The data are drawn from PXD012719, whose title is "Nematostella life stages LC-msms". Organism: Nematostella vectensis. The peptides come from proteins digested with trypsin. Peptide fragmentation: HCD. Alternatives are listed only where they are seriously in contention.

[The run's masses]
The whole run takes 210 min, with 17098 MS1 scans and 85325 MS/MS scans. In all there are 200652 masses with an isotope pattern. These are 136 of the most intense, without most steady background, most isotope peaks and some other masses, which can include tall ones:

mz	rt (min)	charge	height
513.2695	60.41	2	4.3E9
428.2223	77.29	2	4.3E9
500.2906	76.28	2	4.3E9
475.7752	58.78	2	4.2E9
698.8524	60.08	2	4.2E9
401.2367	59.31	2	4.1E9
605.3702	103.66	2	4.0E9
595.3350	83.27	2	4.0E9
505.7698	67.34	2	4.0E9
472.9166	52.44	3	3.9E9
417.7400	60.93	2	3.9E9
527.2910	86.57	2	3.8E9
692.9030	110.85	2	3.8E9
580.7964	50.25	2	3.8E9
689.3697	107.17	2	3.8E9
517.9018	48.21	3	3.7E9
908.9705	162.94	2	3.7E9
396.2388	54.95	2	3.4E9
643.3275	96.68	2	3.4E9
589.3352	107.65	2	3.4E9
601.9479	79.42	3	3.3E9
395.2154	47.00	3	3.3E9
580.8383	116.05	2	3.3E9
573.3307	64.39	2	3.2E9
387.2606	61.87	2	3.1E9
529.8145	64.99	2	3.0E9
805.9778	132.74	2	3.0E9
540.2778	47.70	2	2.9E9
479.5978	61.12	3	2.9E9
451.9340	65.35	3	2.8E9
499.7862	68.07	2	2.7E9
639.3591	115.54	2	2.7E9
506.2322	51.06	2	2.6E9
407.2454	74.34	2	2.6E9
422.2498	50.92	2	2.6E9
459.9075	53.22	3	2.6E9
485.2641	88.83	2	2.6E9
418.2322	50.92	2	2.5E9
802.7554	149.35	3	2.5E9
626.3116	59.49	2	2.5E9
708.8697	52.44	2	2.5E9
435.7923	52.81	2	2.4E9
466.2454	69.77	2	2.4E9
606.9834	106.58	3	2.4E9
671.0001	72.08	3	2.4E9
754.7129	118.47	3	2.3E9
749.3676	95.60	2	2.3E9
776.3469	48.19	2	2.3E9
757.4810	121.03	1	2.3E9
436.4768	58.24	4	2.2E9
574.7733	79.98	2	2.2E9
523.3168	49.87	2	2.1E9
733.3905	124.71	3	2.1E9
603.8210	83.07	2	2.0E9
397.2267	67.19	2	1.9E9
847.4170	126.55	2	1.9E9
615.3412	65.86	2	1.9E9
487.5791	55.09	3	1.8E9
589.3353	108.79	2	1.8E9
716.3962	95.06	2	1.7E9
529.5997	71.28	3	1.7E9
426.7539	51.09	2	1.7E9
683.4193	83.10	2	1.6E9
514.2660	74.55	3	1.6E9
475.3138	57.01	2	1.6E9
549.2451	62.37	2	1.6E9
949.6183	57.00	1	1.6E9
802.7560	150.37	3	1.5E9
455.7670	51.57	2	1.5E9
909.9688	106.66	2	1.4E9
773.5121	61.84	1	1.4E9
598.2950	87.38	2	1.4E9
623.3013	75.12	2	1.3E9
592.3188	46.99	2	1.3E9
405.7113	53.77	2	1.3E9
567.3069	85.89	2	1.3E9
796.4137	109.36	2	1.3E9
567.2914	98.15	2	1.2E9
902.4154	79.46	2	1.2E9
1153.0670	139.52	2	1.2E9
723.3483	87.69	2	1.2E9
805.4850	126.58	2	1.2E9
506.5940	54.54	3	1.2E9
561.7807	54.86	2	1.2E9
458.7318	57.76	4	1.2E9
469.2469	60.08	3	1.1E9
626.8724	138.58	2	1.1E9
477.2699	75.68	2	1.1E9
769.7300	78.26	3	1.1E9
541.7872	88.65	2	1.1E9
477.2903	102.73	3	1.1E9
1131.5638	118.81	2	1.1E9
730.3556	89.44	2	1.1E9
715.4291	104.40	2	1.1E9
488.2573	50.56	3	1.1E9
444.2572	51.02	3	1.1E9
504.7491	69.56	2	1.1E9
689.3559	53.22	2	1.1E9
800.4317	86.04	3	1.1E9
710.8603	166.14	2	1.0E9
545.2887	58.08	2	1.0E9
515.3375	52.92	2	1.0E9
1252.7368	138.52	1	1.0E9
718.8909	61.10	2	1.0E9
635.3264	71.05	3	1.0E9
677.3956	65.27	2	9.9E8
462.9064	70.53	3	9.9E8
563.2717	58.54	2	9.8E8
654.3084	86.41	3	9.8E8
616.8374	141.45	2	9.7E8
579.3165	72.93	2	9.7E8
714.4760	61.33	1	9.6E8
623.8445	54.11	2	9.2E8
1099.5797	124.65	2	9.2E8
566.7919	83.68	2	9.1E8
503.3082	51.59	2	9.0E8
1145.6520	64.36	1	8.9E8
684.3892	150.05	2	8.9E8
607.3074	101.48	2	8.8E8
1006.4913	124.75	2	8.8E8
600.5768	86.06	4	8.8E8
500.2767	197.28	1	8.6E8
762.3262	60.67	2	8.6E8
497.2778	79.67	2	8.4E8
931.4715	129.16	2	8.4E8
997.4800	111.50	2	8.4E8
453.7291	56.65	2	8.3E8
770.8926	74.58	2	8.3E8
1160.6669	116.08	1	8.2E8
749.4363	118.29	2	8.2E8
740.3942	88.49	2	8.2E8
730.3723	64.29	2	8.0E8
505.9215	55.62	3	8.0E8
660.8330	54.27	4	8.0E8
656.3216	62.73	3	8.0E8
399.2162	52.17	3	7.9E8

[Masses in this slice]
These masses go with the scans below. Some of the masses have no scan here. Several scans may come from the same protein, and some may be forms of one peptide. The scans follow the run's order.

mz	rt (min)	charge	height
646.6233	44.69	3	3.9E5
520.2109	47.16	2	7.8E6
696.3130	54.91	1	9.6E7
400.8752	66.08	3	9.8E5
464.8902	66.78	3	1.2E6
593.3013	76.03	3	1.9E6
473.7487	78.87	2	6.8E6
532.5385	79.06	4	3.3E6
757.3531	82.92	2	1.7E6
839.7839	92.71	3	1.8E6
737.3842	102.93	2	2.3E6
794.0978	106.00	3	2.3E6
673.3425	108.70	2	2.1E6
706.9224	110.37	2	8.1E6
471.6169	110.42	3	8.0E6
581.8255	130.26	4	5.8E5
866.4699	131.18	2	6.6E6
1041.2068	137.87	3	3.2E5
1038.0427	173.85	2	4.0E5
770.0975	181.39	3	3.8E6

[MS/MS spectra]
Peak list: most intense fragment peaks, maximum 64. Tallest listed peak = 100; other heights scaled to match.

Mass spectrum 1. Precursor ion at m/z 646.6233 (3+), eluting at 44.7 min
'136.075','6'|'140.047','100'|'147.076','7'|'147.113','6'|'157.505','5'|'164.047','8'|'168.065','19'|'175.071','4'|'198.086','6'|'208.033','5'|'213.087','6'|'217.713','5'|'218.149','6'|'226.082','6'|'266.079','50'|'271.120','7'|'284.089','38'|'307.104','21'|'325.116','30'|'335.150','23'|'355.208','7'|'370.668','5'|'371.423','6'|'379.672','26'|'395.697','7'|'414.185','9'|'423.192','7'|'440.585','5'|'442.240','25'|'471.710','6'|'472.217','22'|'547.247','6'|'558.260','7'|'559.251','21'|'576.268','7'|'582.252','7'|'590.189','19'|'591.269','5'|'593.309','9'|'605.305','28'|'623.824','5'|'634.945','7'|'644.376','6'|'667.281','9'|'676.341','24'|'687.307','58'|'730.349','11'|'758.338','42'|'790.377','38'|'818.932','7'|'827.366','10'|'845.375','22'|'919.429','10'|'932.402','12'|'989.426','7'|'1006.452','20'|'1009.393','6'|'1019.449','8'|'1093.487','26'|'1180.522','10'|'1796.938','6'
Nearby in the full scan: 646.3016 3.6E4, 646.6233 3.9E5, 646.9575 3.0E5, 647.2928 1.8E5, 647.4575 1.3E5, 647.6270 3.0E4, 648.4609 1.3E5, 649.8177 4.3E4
Plausible peptides:
* REGESQASSSENAYSHAK (99%)
Source protein: mRNA (guanine-N(7))-methyltransferase (NEMVEDRAFT_v1g12461, A7S6Z4)
Assigned peaks:
687.307,b6+
758.338,b7+
790.377,y7+
605.305,y5+
379.672,b7++
1093.487,y10+
442.240,y4+
676.341,y6+
335.150,b6-H2O++
845.375,b8+
472.217,b4+
559.251,b5+
1006.452,y9+
932.402,b9+
730.349,a7+
827.366,b8-H2O+
919.429,y8+
1180.522,y11+
667.281,b13++
414.185,b8-H2O++
1019.449,b10+
423.192,b8++
271.120,b5-H2O++
582.252,y11-NH3++
355.208,y3+
989.426,y9-NH3+
395.697,y7++
147.076,internal SS-CO
136.075,immonium Y
547.247,y10++
218.149,y2+
147.113,y1+
370.668,b7-H2O++
175.071,internal SS

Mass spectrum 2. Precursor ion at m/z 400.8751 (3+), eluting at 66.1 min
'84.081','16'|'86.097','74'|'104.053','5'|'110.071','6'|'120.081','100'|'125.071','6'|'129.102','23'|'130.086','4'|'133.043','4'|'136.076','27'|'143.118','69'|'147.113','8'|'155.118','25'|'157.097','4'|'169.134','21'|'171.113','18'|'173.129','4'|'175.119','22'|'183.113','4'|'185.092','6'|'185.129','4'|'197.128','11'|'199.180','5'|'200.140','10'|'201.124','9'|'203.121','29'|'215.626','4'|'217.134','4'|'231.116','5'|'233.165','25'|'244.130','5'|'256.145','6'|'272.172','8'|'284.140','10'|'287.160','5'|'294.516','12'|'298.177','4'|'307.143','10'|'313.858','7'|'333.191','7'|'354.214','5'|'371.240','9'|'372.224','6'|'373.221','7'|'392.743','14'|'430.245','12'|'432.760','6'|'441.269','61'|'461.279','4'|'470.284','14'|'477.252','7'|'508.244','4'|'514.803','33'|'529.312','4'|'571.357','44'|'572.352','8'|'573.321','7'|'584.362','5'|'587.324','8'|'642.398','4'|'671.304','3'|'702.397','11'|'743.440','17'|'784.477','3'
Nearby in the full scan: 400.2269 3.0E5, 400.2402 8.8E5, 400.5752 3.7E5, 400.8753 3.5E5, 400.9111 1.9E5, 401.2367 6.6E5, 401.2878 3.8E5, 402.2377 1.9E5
Plausible peptides:
* KDTYYVPWK via the M+1 peak (85%)
Source protein: NADH dehydrogenase [ubiquinone] 1 beta subcomplex subunit 7 (NEMVEDRAFT_v1g232250, A7RTS0)
Assigned peaks:
136.076,immonium Y
129.102,y1-H2O+
84.081,immonium K-NH3
430.245,y3+
147.113,y1+
333.191,y2+
244.130,b2+
529.312,y4+
130.086,y1-NH3+
508.244,b4+
215.626,y3++
671.304,b5+

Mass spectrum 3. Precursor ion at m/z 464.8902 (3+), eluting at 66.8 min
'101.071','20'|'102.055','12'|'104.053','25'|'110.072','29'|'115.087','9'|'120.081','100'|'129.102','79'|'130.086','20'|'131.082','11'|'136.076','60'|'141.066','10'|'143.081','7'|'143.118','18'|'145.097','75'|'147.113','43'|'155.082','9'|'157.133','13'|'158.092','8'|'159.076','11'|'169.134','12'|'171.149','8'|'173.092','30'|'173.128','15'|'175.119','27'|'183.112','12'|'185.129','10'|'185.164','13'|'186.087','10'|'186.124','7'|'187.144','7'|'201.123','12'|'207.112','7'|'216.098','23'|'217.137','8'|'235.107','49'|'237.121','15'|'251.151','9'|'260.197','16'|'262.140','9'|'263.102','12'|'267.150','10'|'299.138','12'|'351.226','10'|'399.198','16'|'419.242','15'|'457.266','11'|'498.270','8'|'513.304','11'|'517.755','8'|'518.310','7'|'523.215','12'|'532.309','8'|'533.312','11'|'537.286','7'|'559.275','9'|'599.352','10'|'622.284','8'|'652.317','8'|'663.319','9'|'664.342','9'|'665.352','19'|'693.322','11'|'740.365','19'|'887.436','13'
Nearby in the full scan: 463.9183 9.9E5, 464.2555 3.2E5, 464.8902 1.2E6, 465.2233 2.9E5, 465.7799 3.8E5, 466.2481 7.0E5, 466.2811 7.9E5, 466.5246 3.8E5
Plausible peptides:
* TAADFFNQVHDK (99%)
Source protein: Uncharacterized protein (NEMVEDRAFT_v1g199535, A7RN10)
Assigned peaks:
120.081,immonium F
129.102,y1-H2O+
145.097,a2+
147.113,y1+
173.092,b2+
110.072,immonium H
101.071,immonium Q
130.086,y1-NH3+
740.365,y6+
399.198,y3+
887.436,y7+
155.082,b2-H2O+
262.140,y2+
498.270,y4+
517.755,y8++

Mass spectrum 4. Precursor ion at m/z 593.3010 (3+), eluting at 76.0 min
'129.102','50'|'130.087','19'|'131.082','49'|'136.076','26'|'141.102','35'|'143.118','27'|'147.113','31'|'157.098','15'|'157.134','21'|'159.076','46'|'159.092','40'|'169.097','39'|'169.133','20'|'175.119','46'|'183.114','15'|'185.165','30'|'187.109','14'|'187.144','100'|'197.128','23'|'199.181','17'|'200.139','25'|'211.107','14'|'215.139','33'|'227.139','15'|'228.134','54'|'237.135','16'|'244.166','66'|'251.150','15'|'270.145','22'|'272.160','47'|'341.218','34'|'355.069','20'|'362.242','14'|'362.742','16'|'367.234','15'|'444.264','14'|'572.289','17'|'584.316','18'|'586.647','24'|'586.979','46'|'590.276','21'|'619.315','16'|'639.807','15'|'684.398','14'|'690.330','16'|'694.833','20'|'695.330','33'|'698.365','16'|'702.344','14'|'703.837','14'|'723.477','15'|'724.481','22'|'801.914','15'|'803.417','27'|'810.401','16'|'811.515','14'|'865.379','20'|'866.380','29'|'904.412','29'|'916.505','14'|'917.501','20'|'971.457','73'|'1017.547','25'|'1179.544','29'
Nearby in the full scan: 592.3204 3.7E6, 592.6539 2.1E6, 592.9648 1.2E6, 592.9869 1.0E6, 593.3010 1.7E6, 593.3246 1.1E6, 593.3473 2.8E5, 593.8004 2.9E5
Plausible peptides:
* SALVQVFQSDGTHYPK via the M+1 peak (98%)
Source protein: Intraflagellar transport protein 27 homolog (NEMVEDRAFT_v1g245244, A7SH53)
Assigned peaks:
244.166,y2+
129.102,y1-H2O+
131.082,a2+
272.160,b3+
159.076,b2+
341.218,internal LVQ
695.330,y12-NH3++
147.113,y1+
904.412,y8+
1179.544,y10+
136.076,immonium Y
590.276,y10++
694.833,y12-H2O++
130.087,y1-NH3+
227.139,y2-NH3+
639.807,y11++
703.837,y12++

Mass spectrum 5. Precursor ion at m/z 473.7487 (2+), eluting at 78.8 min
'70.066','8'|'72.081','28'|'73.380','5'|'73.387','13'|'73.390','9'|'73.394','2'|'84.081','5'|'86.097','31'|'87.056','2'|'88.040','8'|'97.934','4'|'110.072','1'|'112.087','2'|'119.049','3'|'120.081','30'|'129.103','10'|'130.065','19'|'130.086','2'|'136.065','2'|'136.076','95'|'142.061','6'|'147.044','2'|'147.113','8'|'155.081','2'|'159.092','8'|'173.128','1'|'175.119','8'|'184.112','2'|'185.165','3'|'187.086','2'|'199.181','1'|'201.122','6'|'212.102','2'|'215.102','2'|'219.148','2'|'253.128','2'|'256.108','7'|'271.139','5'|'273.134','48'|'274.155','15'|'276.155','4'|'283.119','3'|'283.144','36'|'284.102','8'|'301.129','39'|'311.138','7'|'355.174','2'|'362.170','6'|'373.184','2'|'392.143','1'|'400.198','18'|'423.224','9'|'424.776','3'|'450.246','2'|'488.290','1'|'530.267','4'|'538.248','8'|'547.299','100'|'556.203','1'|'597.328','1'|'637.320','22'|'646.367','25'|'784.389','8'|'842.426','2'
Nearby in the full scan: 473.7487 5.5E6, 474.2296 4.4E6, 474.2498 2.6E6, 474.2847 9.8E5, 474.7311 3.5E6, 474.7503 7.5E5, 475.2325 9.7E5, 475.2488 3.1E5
Plausible peptides:
* NWVPGFAR (90%)
Source protein: Uncharacterized protein (NEMVEDRAFT_v1g217302, A7STM0)
Assigned peaks:
547.299,y5+
273.134,a2+
301.129,b2+
120.081,immonium F
72.081,immonium V
646.367,y6+
400.198,b3+
274.155,y5++
175.119,y1+
159.092,immonium W
70.066,immonium P
284.102,b2-NH3+
530.267,y5-NH3+
283.119,b2-H2O+
87.056,a1+
450.246,y4+
155.081,internal PG
373.184,internal PGFA
112.087,immonium R-NH3

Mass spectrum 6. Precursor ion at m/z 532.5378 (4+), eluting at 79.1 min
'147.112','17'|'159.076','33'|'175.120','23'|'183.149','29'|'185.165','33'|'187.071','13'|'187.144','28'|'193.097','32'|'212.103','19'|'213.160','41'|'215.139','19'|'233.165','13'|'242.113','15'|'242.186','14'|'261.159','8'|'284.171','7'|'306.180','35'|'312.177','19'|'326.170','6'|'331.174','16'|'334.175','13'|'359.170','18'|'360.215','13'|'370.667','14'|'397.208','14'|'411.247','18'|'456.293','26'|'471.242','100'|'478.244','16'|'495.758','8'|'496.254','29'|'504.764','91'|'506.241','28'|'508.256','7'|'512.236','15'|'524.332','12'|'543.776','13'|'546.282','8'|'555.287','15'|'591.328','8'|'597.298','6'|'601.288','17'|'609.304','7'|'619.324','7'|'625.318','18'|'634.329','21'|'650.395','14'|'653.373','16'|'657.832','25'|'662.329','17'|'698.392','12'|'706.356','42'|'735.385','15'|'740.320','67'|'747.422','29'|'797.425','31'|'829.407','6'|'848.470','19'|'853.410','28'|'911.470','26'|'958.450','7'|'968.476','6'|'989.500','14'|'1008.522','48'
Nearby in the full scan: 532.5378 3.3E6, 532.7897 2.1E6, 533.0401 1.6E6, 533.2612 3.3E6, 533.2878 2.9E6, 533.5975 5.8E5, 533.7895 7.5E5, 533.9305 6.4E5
Plausible peptides:
* LKPGGFFIGTTPNGSELVHR (99%)
Source protein: mRNA (guanine-N(7))-methyltransferase (NEMVEDRAFT_v1g12461, A7S6Z4)
Assigned peaks:
504.764,y9++
1008.522,y9+
797.425,y7+
496.254,y9-NH3++
747.422,b7+
506.241,internal PGGFF
911.470,y8+
175.120,y1+
634.329,y12++
312.177,y2+
212.103,internal PGG
411.247,y3+
359.170,internal PGGF
625.318,y12-H2O++
653.373,y5+
555.287,y10++
242.186,b2+
524.332,y4+
546.282,y10-H2O++
495.758,y9-H2O++
619.324,internal PGGFFI
597.298,y11-NH3++

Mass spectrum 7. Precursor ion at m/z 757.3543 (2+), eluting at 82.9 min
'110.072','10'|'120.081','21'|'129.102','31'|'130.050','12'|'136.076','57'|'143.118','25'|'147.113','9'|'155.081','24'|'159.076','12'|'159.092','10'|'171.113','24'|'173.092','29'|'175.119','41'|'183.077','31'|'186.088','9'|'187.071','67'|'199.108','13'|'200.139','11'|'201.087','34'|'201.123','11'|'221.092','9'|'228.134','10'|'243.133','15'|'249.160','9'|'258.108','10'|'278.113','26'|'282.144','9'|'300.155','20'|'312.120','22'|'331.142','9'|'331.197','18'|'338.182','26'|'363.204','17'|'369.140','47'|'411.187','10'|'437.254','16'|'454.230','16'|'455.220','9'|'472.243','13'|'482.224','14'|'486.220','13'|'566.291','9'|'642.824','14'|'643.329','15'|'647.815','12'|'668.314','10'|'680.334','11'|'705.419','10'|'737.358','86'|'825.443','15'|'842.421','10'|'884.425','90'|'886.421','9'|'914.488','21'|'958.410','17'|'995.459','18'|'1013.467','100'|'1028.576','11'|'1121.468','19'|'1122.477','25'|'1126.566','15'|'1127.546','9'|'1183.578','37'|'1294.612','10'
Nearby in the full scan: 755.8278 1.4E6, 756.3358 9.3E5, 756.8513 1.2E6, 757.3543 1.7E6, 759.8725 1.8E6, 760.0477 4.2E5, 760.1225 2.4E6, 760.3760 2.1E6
Plausible peptides:
* EAEGLEFGNEVYR via the M+1 peak (99%)
Source protein: mRNA (guanine-N(7))-methyltransferase (NEMVEDRAFT_v1g12461, A7S6Z4)
Assigned peaks:
1013.467,y8+
884.425,y7+
737.358,y6+
187.071,internal EG
136.076,immonium Y
369.140,b4-H2O+
175.119,y1+
1183.578,y10+
201.087,b2+
183.077,b2-H2O+
173.092,a2+
338.182,y2+
143.118,internal GL-CO
171.113,internal GL
312.120,b3-H2O+
120.081,immonium F
300.155,internal EGL
995.459,y8-H2O+
437.254,y3+
243.133,internal LE
482.224,b5-H2O+
159.076,internal EG-CO
680.334,y5+
1294.612,y11-H2O+
258.108,internal AEG
566.291,y4+
282.144,internal EGL-H2O

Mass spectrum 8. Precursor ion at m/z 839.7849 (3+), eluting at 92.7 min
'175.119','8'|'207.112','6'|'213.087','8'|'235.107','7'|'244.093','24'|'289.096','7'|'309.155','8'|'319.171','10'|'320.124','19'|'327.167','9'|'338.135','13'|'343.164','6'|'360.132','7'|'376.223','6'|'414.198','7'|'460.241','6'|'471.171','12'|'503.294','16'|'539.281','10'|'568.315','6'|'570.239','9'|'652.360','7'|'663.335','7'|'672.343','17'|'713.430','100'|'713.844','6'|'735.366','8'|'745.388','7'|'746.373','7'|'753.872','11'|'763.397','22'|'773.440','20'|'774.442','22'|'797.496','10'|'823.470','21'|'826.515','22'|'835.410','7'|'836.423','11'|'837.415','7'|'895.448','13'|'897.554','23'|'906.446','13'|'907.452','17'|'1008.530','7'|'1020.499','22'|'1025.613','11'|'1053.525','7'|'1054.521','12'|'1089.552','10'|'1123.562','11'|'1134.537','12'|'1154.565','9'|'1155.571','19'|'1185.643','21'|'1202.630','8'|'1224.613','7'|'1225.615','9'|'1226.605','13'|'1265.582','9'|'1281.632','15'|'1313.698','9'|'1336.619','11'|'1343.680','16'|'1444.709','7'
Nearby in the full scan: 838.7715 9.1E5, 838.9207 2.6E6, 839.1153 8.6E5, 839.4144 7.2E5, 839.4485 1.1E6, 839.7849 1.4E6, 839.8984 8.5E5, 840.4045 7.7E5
Plausible peptides:
* KLEYTQPTQIQC(cam)QALPIALSGR via the M+2 peak (99%)
Source protein: ATP-dependent RNA helicase DDX42 (NEMVEDRAFT_v1g97621, A7RY08)
Assigned peaks:
713.430,y7+
897.554,y9+
763.397,b6+
826.515,y8+
1185.643,y11+
503.294,y5+
1025.613,y10+
836.423,b14-H2O++
1089.552,b9+
319.171,y3+
327.167,internal TQP
1313.698,y12+
1202.630,b10+
309.155,internal TQP-H2O
175.119,y1+
745.388,b6-H2O+
360.132,internal C(cam)QA
746.373,b6-NH3+

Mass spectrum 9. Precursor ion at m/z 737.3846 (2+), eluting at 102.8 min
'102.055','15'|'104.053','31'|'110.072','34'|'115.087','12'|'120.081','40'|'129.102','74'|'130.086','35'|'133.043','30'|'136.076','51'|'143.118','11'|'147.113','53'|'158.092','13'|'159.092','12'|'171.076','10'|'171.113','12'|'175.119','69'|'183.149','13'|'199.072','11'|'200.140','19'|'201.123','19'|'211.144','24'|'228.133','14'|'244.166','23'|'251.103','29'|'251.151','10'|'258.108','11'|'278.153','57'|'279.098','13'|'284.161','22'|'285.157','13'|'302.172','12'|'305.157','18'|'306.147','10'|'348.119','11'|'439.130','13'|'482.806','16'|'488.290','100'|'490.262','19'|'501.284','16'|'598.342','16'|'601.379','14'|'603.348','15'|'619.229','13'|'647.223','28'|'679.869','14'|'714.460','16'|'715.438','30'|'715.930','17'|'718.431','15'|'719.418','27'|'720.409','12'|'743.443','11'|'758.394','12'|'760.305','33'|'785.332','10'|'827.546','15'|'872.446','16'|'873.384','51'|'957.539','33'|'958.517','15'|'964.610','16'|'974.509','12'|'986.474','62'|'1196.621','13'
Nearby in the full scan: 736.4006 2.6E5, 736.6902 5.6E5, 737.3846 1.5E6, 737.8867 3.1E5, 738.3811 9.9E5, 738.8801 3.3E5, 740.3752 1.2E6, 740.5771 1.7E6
Plausible peptides:
* DYC(cam)AHLLIPLMK (99%)
Source protein: NADH dehydrogenase [ubiquinone] 1 beta subcomplex subunit 7 (NEMVEDRAFT_v1g232250, A7RTS0)
Assigned peaks:
488.290,y4+
129.102,y1-H2O+
986.474,b8+
278.153,y2+
147.113,y1+
873.384,b7+
136.076,immonium Y
130.086,y1-NH3+
110.072,immonium H
760.305,b6+
104.053,immonium M
133.043,immonium C(cam)
251.103,a2+
647.223,b5+
211.144,internal IP
964.610,y8+
714.460,y6+
482.806,y8++
598.342,y10++
827.546,y7+
679.869,y11++
601.379,y5+
619.229,a5+
279.098,b2+
1196.621,b10+
183.149,internal IP-CO
439.130,b3+
251.151,internal HL

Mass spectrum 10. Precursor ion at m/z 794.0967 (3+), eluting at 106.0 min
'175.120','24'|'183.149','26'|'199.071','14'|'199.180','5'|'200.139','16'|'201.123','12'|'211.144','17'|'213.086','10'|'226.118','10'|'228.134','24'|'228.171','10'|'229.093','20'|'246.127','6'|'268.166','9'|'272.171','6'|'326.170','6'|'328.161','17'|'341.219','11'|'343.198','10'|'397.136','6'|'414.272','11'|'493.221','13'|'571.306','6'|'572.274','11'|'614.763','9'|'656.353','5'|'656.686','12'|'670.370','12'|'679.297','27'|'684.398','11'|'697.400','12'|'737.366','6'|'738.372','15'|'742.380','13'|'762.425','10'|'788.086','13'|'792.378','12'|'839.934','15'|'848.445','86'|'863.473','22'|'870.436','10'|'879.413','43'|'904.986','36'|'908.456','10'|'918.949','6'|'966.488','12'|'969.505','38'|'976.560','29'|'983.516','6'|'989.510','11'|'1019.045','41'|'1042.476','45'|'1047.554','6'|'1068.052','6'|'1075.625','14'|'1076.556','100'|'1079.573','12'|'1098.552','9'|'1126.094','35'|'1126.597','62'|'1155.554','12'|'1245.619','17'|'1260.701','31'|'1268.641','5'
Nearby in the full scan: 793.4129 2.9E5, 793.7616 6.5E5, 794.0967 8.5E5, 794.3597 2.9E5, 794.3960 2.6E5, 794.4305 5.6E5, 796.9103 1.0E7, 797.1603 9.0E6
Plausible peptides:
* KVDVEIPPRNEIYEYIVFR via the M+1 peak (99%)
Source protein: Sm domain-containing protein (NEMVEDRAFT_v1g81599, A7RHB0)
Assigned peaks:
1076.556,y17++
848.445,y13++
1126.597,y18++ iso1
1019.045,y16++
969.505,y15++
904.986,y14++
1126.094,y18++
175.120,y1+
211.144,b2-NH3+
839.934,y13-NH3++
788.086,prec-NH3+++
742.380,y11-H2O++
697.400,y5+
684.398,b6+
989.510,y7+
343.198,b3+
228.171,b2+
326.170,b3-NH3+
1068.052,y17-NH3++
571.306,b5+

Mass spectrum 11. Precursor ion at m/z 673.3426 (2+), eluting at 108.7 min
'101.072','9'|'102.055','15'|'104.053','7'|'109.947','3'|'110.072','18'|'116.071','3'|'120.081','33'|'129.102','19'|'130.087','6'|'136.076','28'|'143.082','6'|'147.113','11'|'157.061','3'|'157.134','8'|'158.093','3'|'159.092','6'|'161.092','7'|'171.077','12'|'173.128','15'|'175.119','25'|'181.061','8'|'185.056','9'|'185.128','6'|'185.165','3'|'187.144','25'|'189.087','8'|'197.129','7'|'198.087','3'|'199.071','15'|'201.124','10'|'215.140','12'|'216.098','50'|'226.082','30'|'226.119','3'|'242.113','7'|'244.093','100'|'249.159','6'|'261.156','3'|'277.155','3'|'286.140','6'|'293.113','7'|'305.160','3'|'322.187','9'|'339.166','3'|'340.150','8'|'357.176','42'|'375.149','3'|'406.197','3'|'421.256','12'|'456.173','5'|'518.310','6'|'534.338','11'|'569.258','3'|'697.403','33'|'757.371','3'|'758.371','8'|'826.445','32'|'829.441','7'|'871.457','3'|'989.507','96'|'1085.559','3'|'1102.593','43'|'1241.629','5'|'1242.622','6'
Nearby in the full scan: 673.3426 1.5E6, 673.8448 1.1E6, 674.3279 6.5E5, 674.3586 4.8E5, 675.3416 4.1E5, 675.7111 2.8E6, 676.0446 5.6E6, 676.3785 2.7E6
Plausible peptides:
* NEIYEYIVFR (99%)
Source protein: Sm domain-containing protein (NEMVEDRAFT_v1g81599, A7RHB0)
Assigned peaks:
244.093,b2+
989.507,y7+
216.098,a2+
1102.593,y8+
357.176,b3+
120.081,immonium F
697.403,y5+
826.445,y6+
226.082,b2-H2O+
136.076,immonium Y
175.119,y1+
102.055,immonium E
421.256,y3+
534.338,y4+
322.187,y2+
340.150,b3-NH3+
293.113,internal YE
249.159,internal IY-CO
456.173,internal YEY
1085.559,y8-NH3+
339.166,b3-H2O+
158.093,y1-NH3+
305.160,y2-NH3+
406.197,internal EIY
277.155,internal IY
569.258,internal IYEY

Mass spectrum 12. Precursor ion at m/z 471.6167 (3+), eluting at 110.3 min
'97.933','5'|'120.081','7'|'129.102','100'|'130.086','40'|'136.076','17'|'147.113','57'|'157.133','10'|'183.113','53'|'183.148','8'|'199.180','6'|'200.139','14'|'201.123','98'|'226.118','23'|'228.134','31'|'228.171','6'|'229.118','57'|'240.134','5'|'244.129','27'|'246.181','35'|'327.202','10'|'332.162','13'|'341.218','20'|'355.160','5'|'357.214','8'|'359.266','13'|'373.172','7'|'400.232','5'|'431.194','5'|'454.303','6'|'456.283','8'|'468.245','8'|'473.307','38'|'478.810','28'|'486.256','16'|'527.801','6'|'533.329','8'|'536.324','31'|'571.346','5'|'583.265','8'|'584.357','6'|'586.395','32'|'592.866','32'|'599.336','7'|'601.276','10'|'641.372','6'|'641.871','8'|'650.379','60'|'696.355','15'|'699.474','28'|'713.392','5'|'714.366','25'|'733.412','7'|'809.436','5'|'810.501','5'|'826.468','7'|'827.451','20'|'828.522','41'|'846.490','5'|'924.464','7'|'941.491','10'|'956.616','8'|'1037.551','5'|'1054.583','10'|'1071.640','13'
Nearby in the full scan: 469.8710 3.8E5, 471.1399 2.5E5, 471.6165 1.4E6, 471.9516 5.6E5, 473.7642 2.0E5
Plausible peptides:
* LDLDKEIINLVK (75%)
Assigned peaks:
129.102,y1-H2O+
201.123,a2+
650.379,y11++
147.113,y1+
229.118,b2+
828.522,y7+
130.086,y1-NH3+
473.307,y4+
246.181,y2+
586.395,y5+
592.866,y10++
536.324,y9++
228.134,internal IN
699.474,y6+
478.810,y8++
244.129,internal DK
714.366,b6+
341.218,internal IIN
827.451,b7+
486.256,internal LDKE
696.355,b6-H2O+
200.139,internal IN-CO
359.266,y3+
1071.640,y9+
327.202,internal NLV
1054.583,b9+
956.616,y8+
357.214,internal LDK
456.283,y4-NH3+
641.871,y11-NH3++
373.172,internal DKE
641.372,y11-H2O++
584.357,y10-NH3++
228.171,y2-H2O+
454.303,internal IINL
355.160,internal DKE-H2O
810.501,y7-H2O+
809.436,b7-H2O+
1037.551,b9-NH3+

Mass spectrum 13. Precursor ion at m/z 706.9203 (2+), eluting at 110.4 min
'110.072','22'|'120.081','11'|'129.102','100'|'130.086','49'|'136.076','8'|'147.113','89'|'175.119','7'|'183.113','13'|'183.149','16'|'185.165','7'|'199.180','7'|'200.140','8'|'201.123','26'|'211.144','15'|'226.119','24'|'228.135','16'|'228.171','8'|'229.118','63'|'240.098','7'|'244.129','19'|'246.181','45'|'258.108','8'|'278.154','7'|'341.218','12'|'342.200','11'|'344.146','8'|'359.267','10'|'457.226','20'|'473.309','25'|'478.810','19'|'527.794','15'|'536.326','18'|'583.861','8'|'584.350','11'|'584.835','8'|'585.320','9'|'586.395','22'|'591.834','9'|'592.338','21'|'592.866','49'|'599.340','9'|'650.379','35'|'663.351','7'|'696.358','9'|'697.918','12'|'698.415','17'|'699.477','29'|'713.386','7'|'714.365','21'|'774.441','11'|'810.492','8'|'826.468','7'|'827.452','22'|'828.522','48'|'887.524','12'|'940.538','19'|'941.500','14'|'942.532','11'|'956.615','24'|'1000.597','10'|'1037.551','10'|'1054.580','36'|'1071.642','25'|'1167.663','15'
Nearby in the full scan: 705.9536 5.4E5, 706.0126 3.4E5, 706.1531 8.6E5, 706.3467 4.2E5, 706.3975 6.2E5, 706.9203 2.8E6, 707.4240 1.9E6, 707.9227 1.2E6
Plausible peptides:
* LDLDKEIINLVK (75%)
Assigned peaks:
129.102,y1-H2O+
147.113,y1+
229.118,b2+
130.086,y1-NH3+
592.866,y10++
828.522,y7+
246.181,y2+
1054.580,b9+
650.379,y11++
699.477,y6+
201.123,a2+
473.309,y4+
1071.642,y9+
956.615,y8+
827.452,b7+
586.395,y5+
714.365,b6+
457.226,b4+
478.810,y8++
244.129,internal DK
940.538,b8+
536.326,y9++
698.415,prec-NH3++
228.135,internal IN
1167.663,b10+
527.794,b9++
341.218,internal IIN
697.918,prec-H2O++
584.350,y10-NH3++
342.200,b3+
359.267,y3+
1037.551,b9-NH3+
585.320,b5+
696.358,b6-H2O+
344.146,internal DLD
228.171,y2-H2O+
200.140,internal IN-CO
583.861,y10-H2O++

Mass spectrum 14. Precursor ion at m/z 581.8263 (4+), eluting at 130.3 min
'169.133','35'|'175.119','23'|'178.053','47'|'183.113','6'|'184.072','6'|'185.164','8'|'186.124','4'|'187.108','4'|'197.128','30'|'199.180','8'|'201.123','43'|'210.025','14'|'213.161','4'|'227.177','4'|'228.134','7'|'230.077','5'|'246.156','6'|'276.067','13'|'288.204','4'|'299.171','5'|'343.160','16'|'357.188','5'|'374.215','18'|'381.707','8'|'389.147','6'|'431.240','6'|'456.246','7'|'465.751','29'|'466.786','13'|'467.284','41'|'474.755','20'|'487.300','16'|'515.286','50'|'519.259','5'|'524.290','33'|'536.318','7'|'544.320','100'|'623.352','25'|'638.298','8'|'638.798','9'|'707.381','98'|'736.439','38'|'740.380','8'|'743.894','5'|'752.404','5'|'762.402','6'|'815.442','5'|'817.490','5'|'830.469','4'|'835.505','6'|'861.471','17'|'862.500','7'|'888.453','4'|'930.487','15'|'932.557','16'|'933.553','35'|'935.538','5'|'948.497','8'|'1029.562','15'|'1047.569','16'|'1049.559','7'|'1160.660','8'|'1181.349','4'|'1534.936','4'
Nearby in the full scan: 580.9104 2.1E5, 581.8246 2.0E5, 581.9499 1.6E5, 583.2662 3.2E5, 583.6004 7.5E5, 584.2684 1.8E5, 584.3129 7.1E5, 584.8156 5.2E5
Plausible peptides:
* LLHHNFVSVLLNDLYGIQAR via the M+2 peak (95%)
* LLHHNFVSVLLN(deam)DLYGIQAR via the M+1 peak (5%)
The 1 Da shift has two readings: isotope or deamidation.
Source protein: Aminotransferase class V domain-containing protein (NEMVEDRAFT_v1g121164, A7SK32)
Assigned peaks, assuming the first:
544.320,y5+
707.381,y6+
515.286,b9-H2O++
524.290,b9++
465.751,b8-H2O++
175.119,y1+
474.755,b8++
374.215,y3+
861.471,b7+
343.160,internal LND
1047.569,b9+
487.300,y4+
1029.562,b9-H2O+
930.487,b8-H2O+
1160.660,b10+
381.707,b6++
948.497,b8+
199.180,a2+
185.164,internal VL-CO
228.134,internal LN
456.246,internal LLND
246.156,y2+
762.402,b6+
431.240,b7++
299.171,b5-H2O++
357.188,y3-NH3+
230.077,internal ND
187.108,internal VS
213.161,internal VL
227.177,b2+

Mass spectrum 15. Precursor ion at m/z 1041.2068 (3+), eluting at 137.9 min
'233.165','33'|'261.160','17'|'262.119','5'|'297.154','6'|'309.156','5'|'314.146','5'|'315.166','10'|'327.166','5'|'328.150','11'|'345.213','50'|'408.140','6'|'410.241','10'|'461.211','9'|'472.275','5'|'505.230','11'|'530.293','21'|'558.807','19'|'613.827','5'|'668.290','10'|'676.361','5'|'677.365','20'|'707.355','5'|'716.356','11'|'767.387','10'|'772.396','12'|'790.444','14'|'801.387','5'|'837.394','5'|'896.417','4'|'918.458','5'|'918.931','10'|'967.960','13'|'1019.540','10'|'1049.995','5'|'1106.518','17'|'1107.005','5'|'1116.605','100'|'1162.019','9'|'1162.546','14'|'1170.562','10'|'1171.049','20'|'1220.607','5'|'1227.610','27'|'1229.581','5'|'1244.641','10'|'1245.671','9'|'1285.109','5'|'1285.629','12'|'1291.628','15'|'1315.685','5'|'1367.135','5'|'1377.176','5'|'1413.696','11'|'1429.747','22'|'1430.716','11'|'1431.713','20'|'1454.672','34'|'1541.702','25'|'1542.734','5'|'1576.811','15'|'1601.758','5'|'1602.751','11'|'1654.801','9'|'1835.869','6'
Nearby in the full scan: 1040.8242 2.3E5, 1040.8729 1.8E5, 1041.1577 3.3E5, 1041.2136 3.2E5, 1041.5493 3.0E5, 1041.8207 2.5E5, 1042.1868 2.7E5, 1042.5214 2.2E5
Plausible peptides:
* LASSLFGPITNENSLFGGAQPTQLFGQPTK via the M+1 peak (90%)
Source protein: Uncharacterized protein (NEMVEDRAFT_v1g199535, A7RN10)
Assigned peaks:
1116.605,y10+
345.213,y3+
233.165,internal LF-CO
1429.747,y14+
530.293,y5+
1431.713,b14+
677.365,y6+
558.807,y10++
261.160,internal LF
1576.811,y15+
790.444,y7+
1413.696,b14-H2O+
1019.540,y9+
315.166,internal NSL
297.154,internal AQP
613.827,y11-H2O++
327.166,internal QPT
1315.685,y12+
309.156,internal QPT-H2O
472.275,b5+
314.146,internal GGAQ
262.119,internal FGG
676.361,b7+

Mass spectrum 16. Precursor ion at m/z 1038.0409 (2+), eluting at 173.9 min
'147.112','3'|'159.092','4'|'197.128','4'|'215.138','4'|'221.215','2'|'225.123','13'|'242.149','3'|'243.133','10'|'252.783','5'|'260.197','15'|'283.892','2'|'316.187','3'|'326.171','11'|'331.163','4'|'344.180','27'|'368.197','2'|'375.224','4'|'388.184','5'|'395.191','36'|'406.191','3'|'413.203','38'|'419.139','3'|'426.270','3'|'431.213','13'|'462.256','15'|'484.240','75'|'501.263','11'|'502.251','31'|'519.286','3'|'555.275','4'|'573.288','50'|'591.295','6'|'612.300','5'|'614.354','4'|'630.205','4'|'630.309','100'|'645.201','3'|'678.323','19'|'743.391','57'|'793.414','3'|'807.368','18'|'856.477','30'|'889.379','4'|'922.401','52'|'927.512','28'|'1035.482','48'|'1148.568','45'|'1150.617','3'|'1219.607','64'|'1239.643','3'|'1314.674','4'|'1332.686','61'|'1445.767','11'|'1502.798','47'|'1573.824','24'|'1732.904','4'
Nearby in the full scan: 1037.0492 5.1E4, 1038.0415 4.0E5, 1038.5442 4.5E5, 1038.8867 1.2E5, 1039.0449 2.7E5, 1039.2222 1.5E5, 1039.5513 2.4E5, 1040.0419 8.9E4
Plausible peptides: unknown

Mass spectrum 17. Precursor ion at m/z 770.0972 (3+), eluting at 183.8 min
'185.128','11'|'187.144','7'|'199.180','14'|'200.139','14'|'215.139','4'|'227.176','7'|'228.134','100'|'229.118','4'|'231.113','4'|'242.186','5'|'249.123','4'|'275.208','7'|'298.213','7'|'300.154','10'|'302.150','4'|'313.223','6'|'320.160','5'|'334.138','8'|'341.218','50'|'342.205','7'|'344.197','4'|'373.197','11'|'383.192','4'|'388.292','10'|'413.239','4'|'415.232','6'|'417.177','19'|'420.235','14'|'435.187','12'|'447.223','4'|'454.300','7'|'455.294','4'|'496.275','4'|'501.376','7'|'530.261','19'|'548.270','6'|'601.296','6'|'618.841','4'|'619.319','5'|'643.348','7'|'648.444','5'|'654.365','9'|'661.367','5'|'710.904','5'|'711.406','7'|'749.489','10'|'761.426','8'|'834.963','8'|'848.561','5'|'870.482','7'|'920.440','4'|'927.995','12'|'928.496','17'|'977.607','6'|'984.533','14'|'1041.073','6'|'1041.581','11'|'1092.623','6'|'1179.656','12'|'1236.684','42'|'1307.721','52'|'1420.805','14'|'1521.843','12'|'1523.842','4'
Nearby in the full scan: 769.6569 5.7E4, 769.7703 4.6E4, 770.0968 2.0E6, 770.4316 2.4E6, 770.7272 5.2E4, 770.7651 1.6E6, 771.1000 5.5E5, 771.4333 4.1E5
Plausible peptides: unassigned

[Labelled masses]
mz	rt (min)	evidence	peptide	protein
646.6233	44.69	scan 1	REGESQASSSENAYSHAK	mRNA (guanine-N(7))-methyltransferase (A7S6Z4)
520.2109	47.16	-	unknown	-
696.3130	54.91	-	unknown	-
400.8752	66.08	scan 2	KDTYYVPWK via the M+1 peak	NADH dehydrogenase [ubiquinone] 1 beta subcomplex subunit 7 (A7RTS0)
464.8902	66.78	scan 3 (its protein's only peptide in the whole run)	TAADFFNQVHDK	Uncharacterized protein (A7RN10) (rests on one peptide)
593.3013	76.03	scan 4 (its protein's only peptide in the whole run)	SALVQVFQSDGTHYPK via the M+1 peak	Intraflagellar transport protein 27 homolog (A7SH53) (rests on one peptide)
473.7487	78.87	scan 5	NWVPGFAR	Uncharacterized protein (A7STM0)
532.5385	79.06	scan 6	LKPGGFFIGTTPNGSELVHR	mRNA (guanine-N(7))-methyltransferase (A7S6Z4)
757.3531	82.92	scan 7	EAEGLEFGNEVYR via the M+1 peak	mRNA (guanine-N(7))-methyltransferase (A7S6Z4)
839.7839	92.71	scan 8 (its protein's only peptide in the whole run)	KLEYTQPTQIQC(cam)QALPIALSGR via the M+2 peak	ATP-dependent RNA helicase DDX42 (A7RY08) (rests on one peptide)
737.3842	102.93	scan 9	DYC(cam)AHLLIPLMK	NADH dehydrogenase [ubiquinone] 1 beta subcomplex subunit 7 (A7RTS0)
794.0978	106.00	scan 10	KVDVEIPPRNEIYEYIVFR via the M+1 peak	Sm domain-containing protein (A7RHB0)
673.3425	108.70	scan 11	NEIYEYIVFR	Sm domain-containing protein (A7RHB0)
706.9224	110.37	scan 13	LDLDKEIINLVK (uncertain)	-
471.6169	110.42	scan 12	LDLDKEIINLVK (uncertain)	-
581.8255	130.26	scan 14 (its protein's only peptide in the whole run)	LLHHNFVSVLLNDLYGIQAR via the M+2 peak	Aminotransferase class V domain-containing protein (A7SK32) (rests on one peptide)
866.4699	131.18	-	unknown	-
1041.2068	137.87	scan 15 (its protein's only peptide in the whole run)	LASSLFGPITNENSLFGGAQPTQLFGQPTK via the M+1 peak	Uncharacterized protein (A7RN10) (rests on one peptide)
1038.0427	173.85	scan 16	unknown	-
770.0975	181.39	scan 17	unknown	-

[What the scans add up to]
- Scans 1, 6 and 7: 3 peptides of mRNA (guanine-N(7))-methyltransferase (NEMVEDRAFT_v1g12461, A7S6Z4). These scans cover residues 166-185, 188-200 and 280-297 of its 300 residues.
- Scans 2 and 9: 2 peptides of NADH dehydrogenase [ubiquinone] 1 beta subcomplex subunit 7 (NEMVEDRAFT_v1g232250, A7RTS0). These scans cover residues 26-37 and 40-48 of its 82 residues.
- Scans 3 and 15: 2 peptides of Uncharacterized protein (NEMVEDRAFT_v1g199535, A7RN10). These scans cover residues 206-235 and 373-384 of its 1028 residues.
- Scans 10 and 11: 2 peptides of Sm domain-containing protein (NEMVEDRAFT_v1g81599, A7RHB0). These scans cover residues 50-68 of its 77 residues.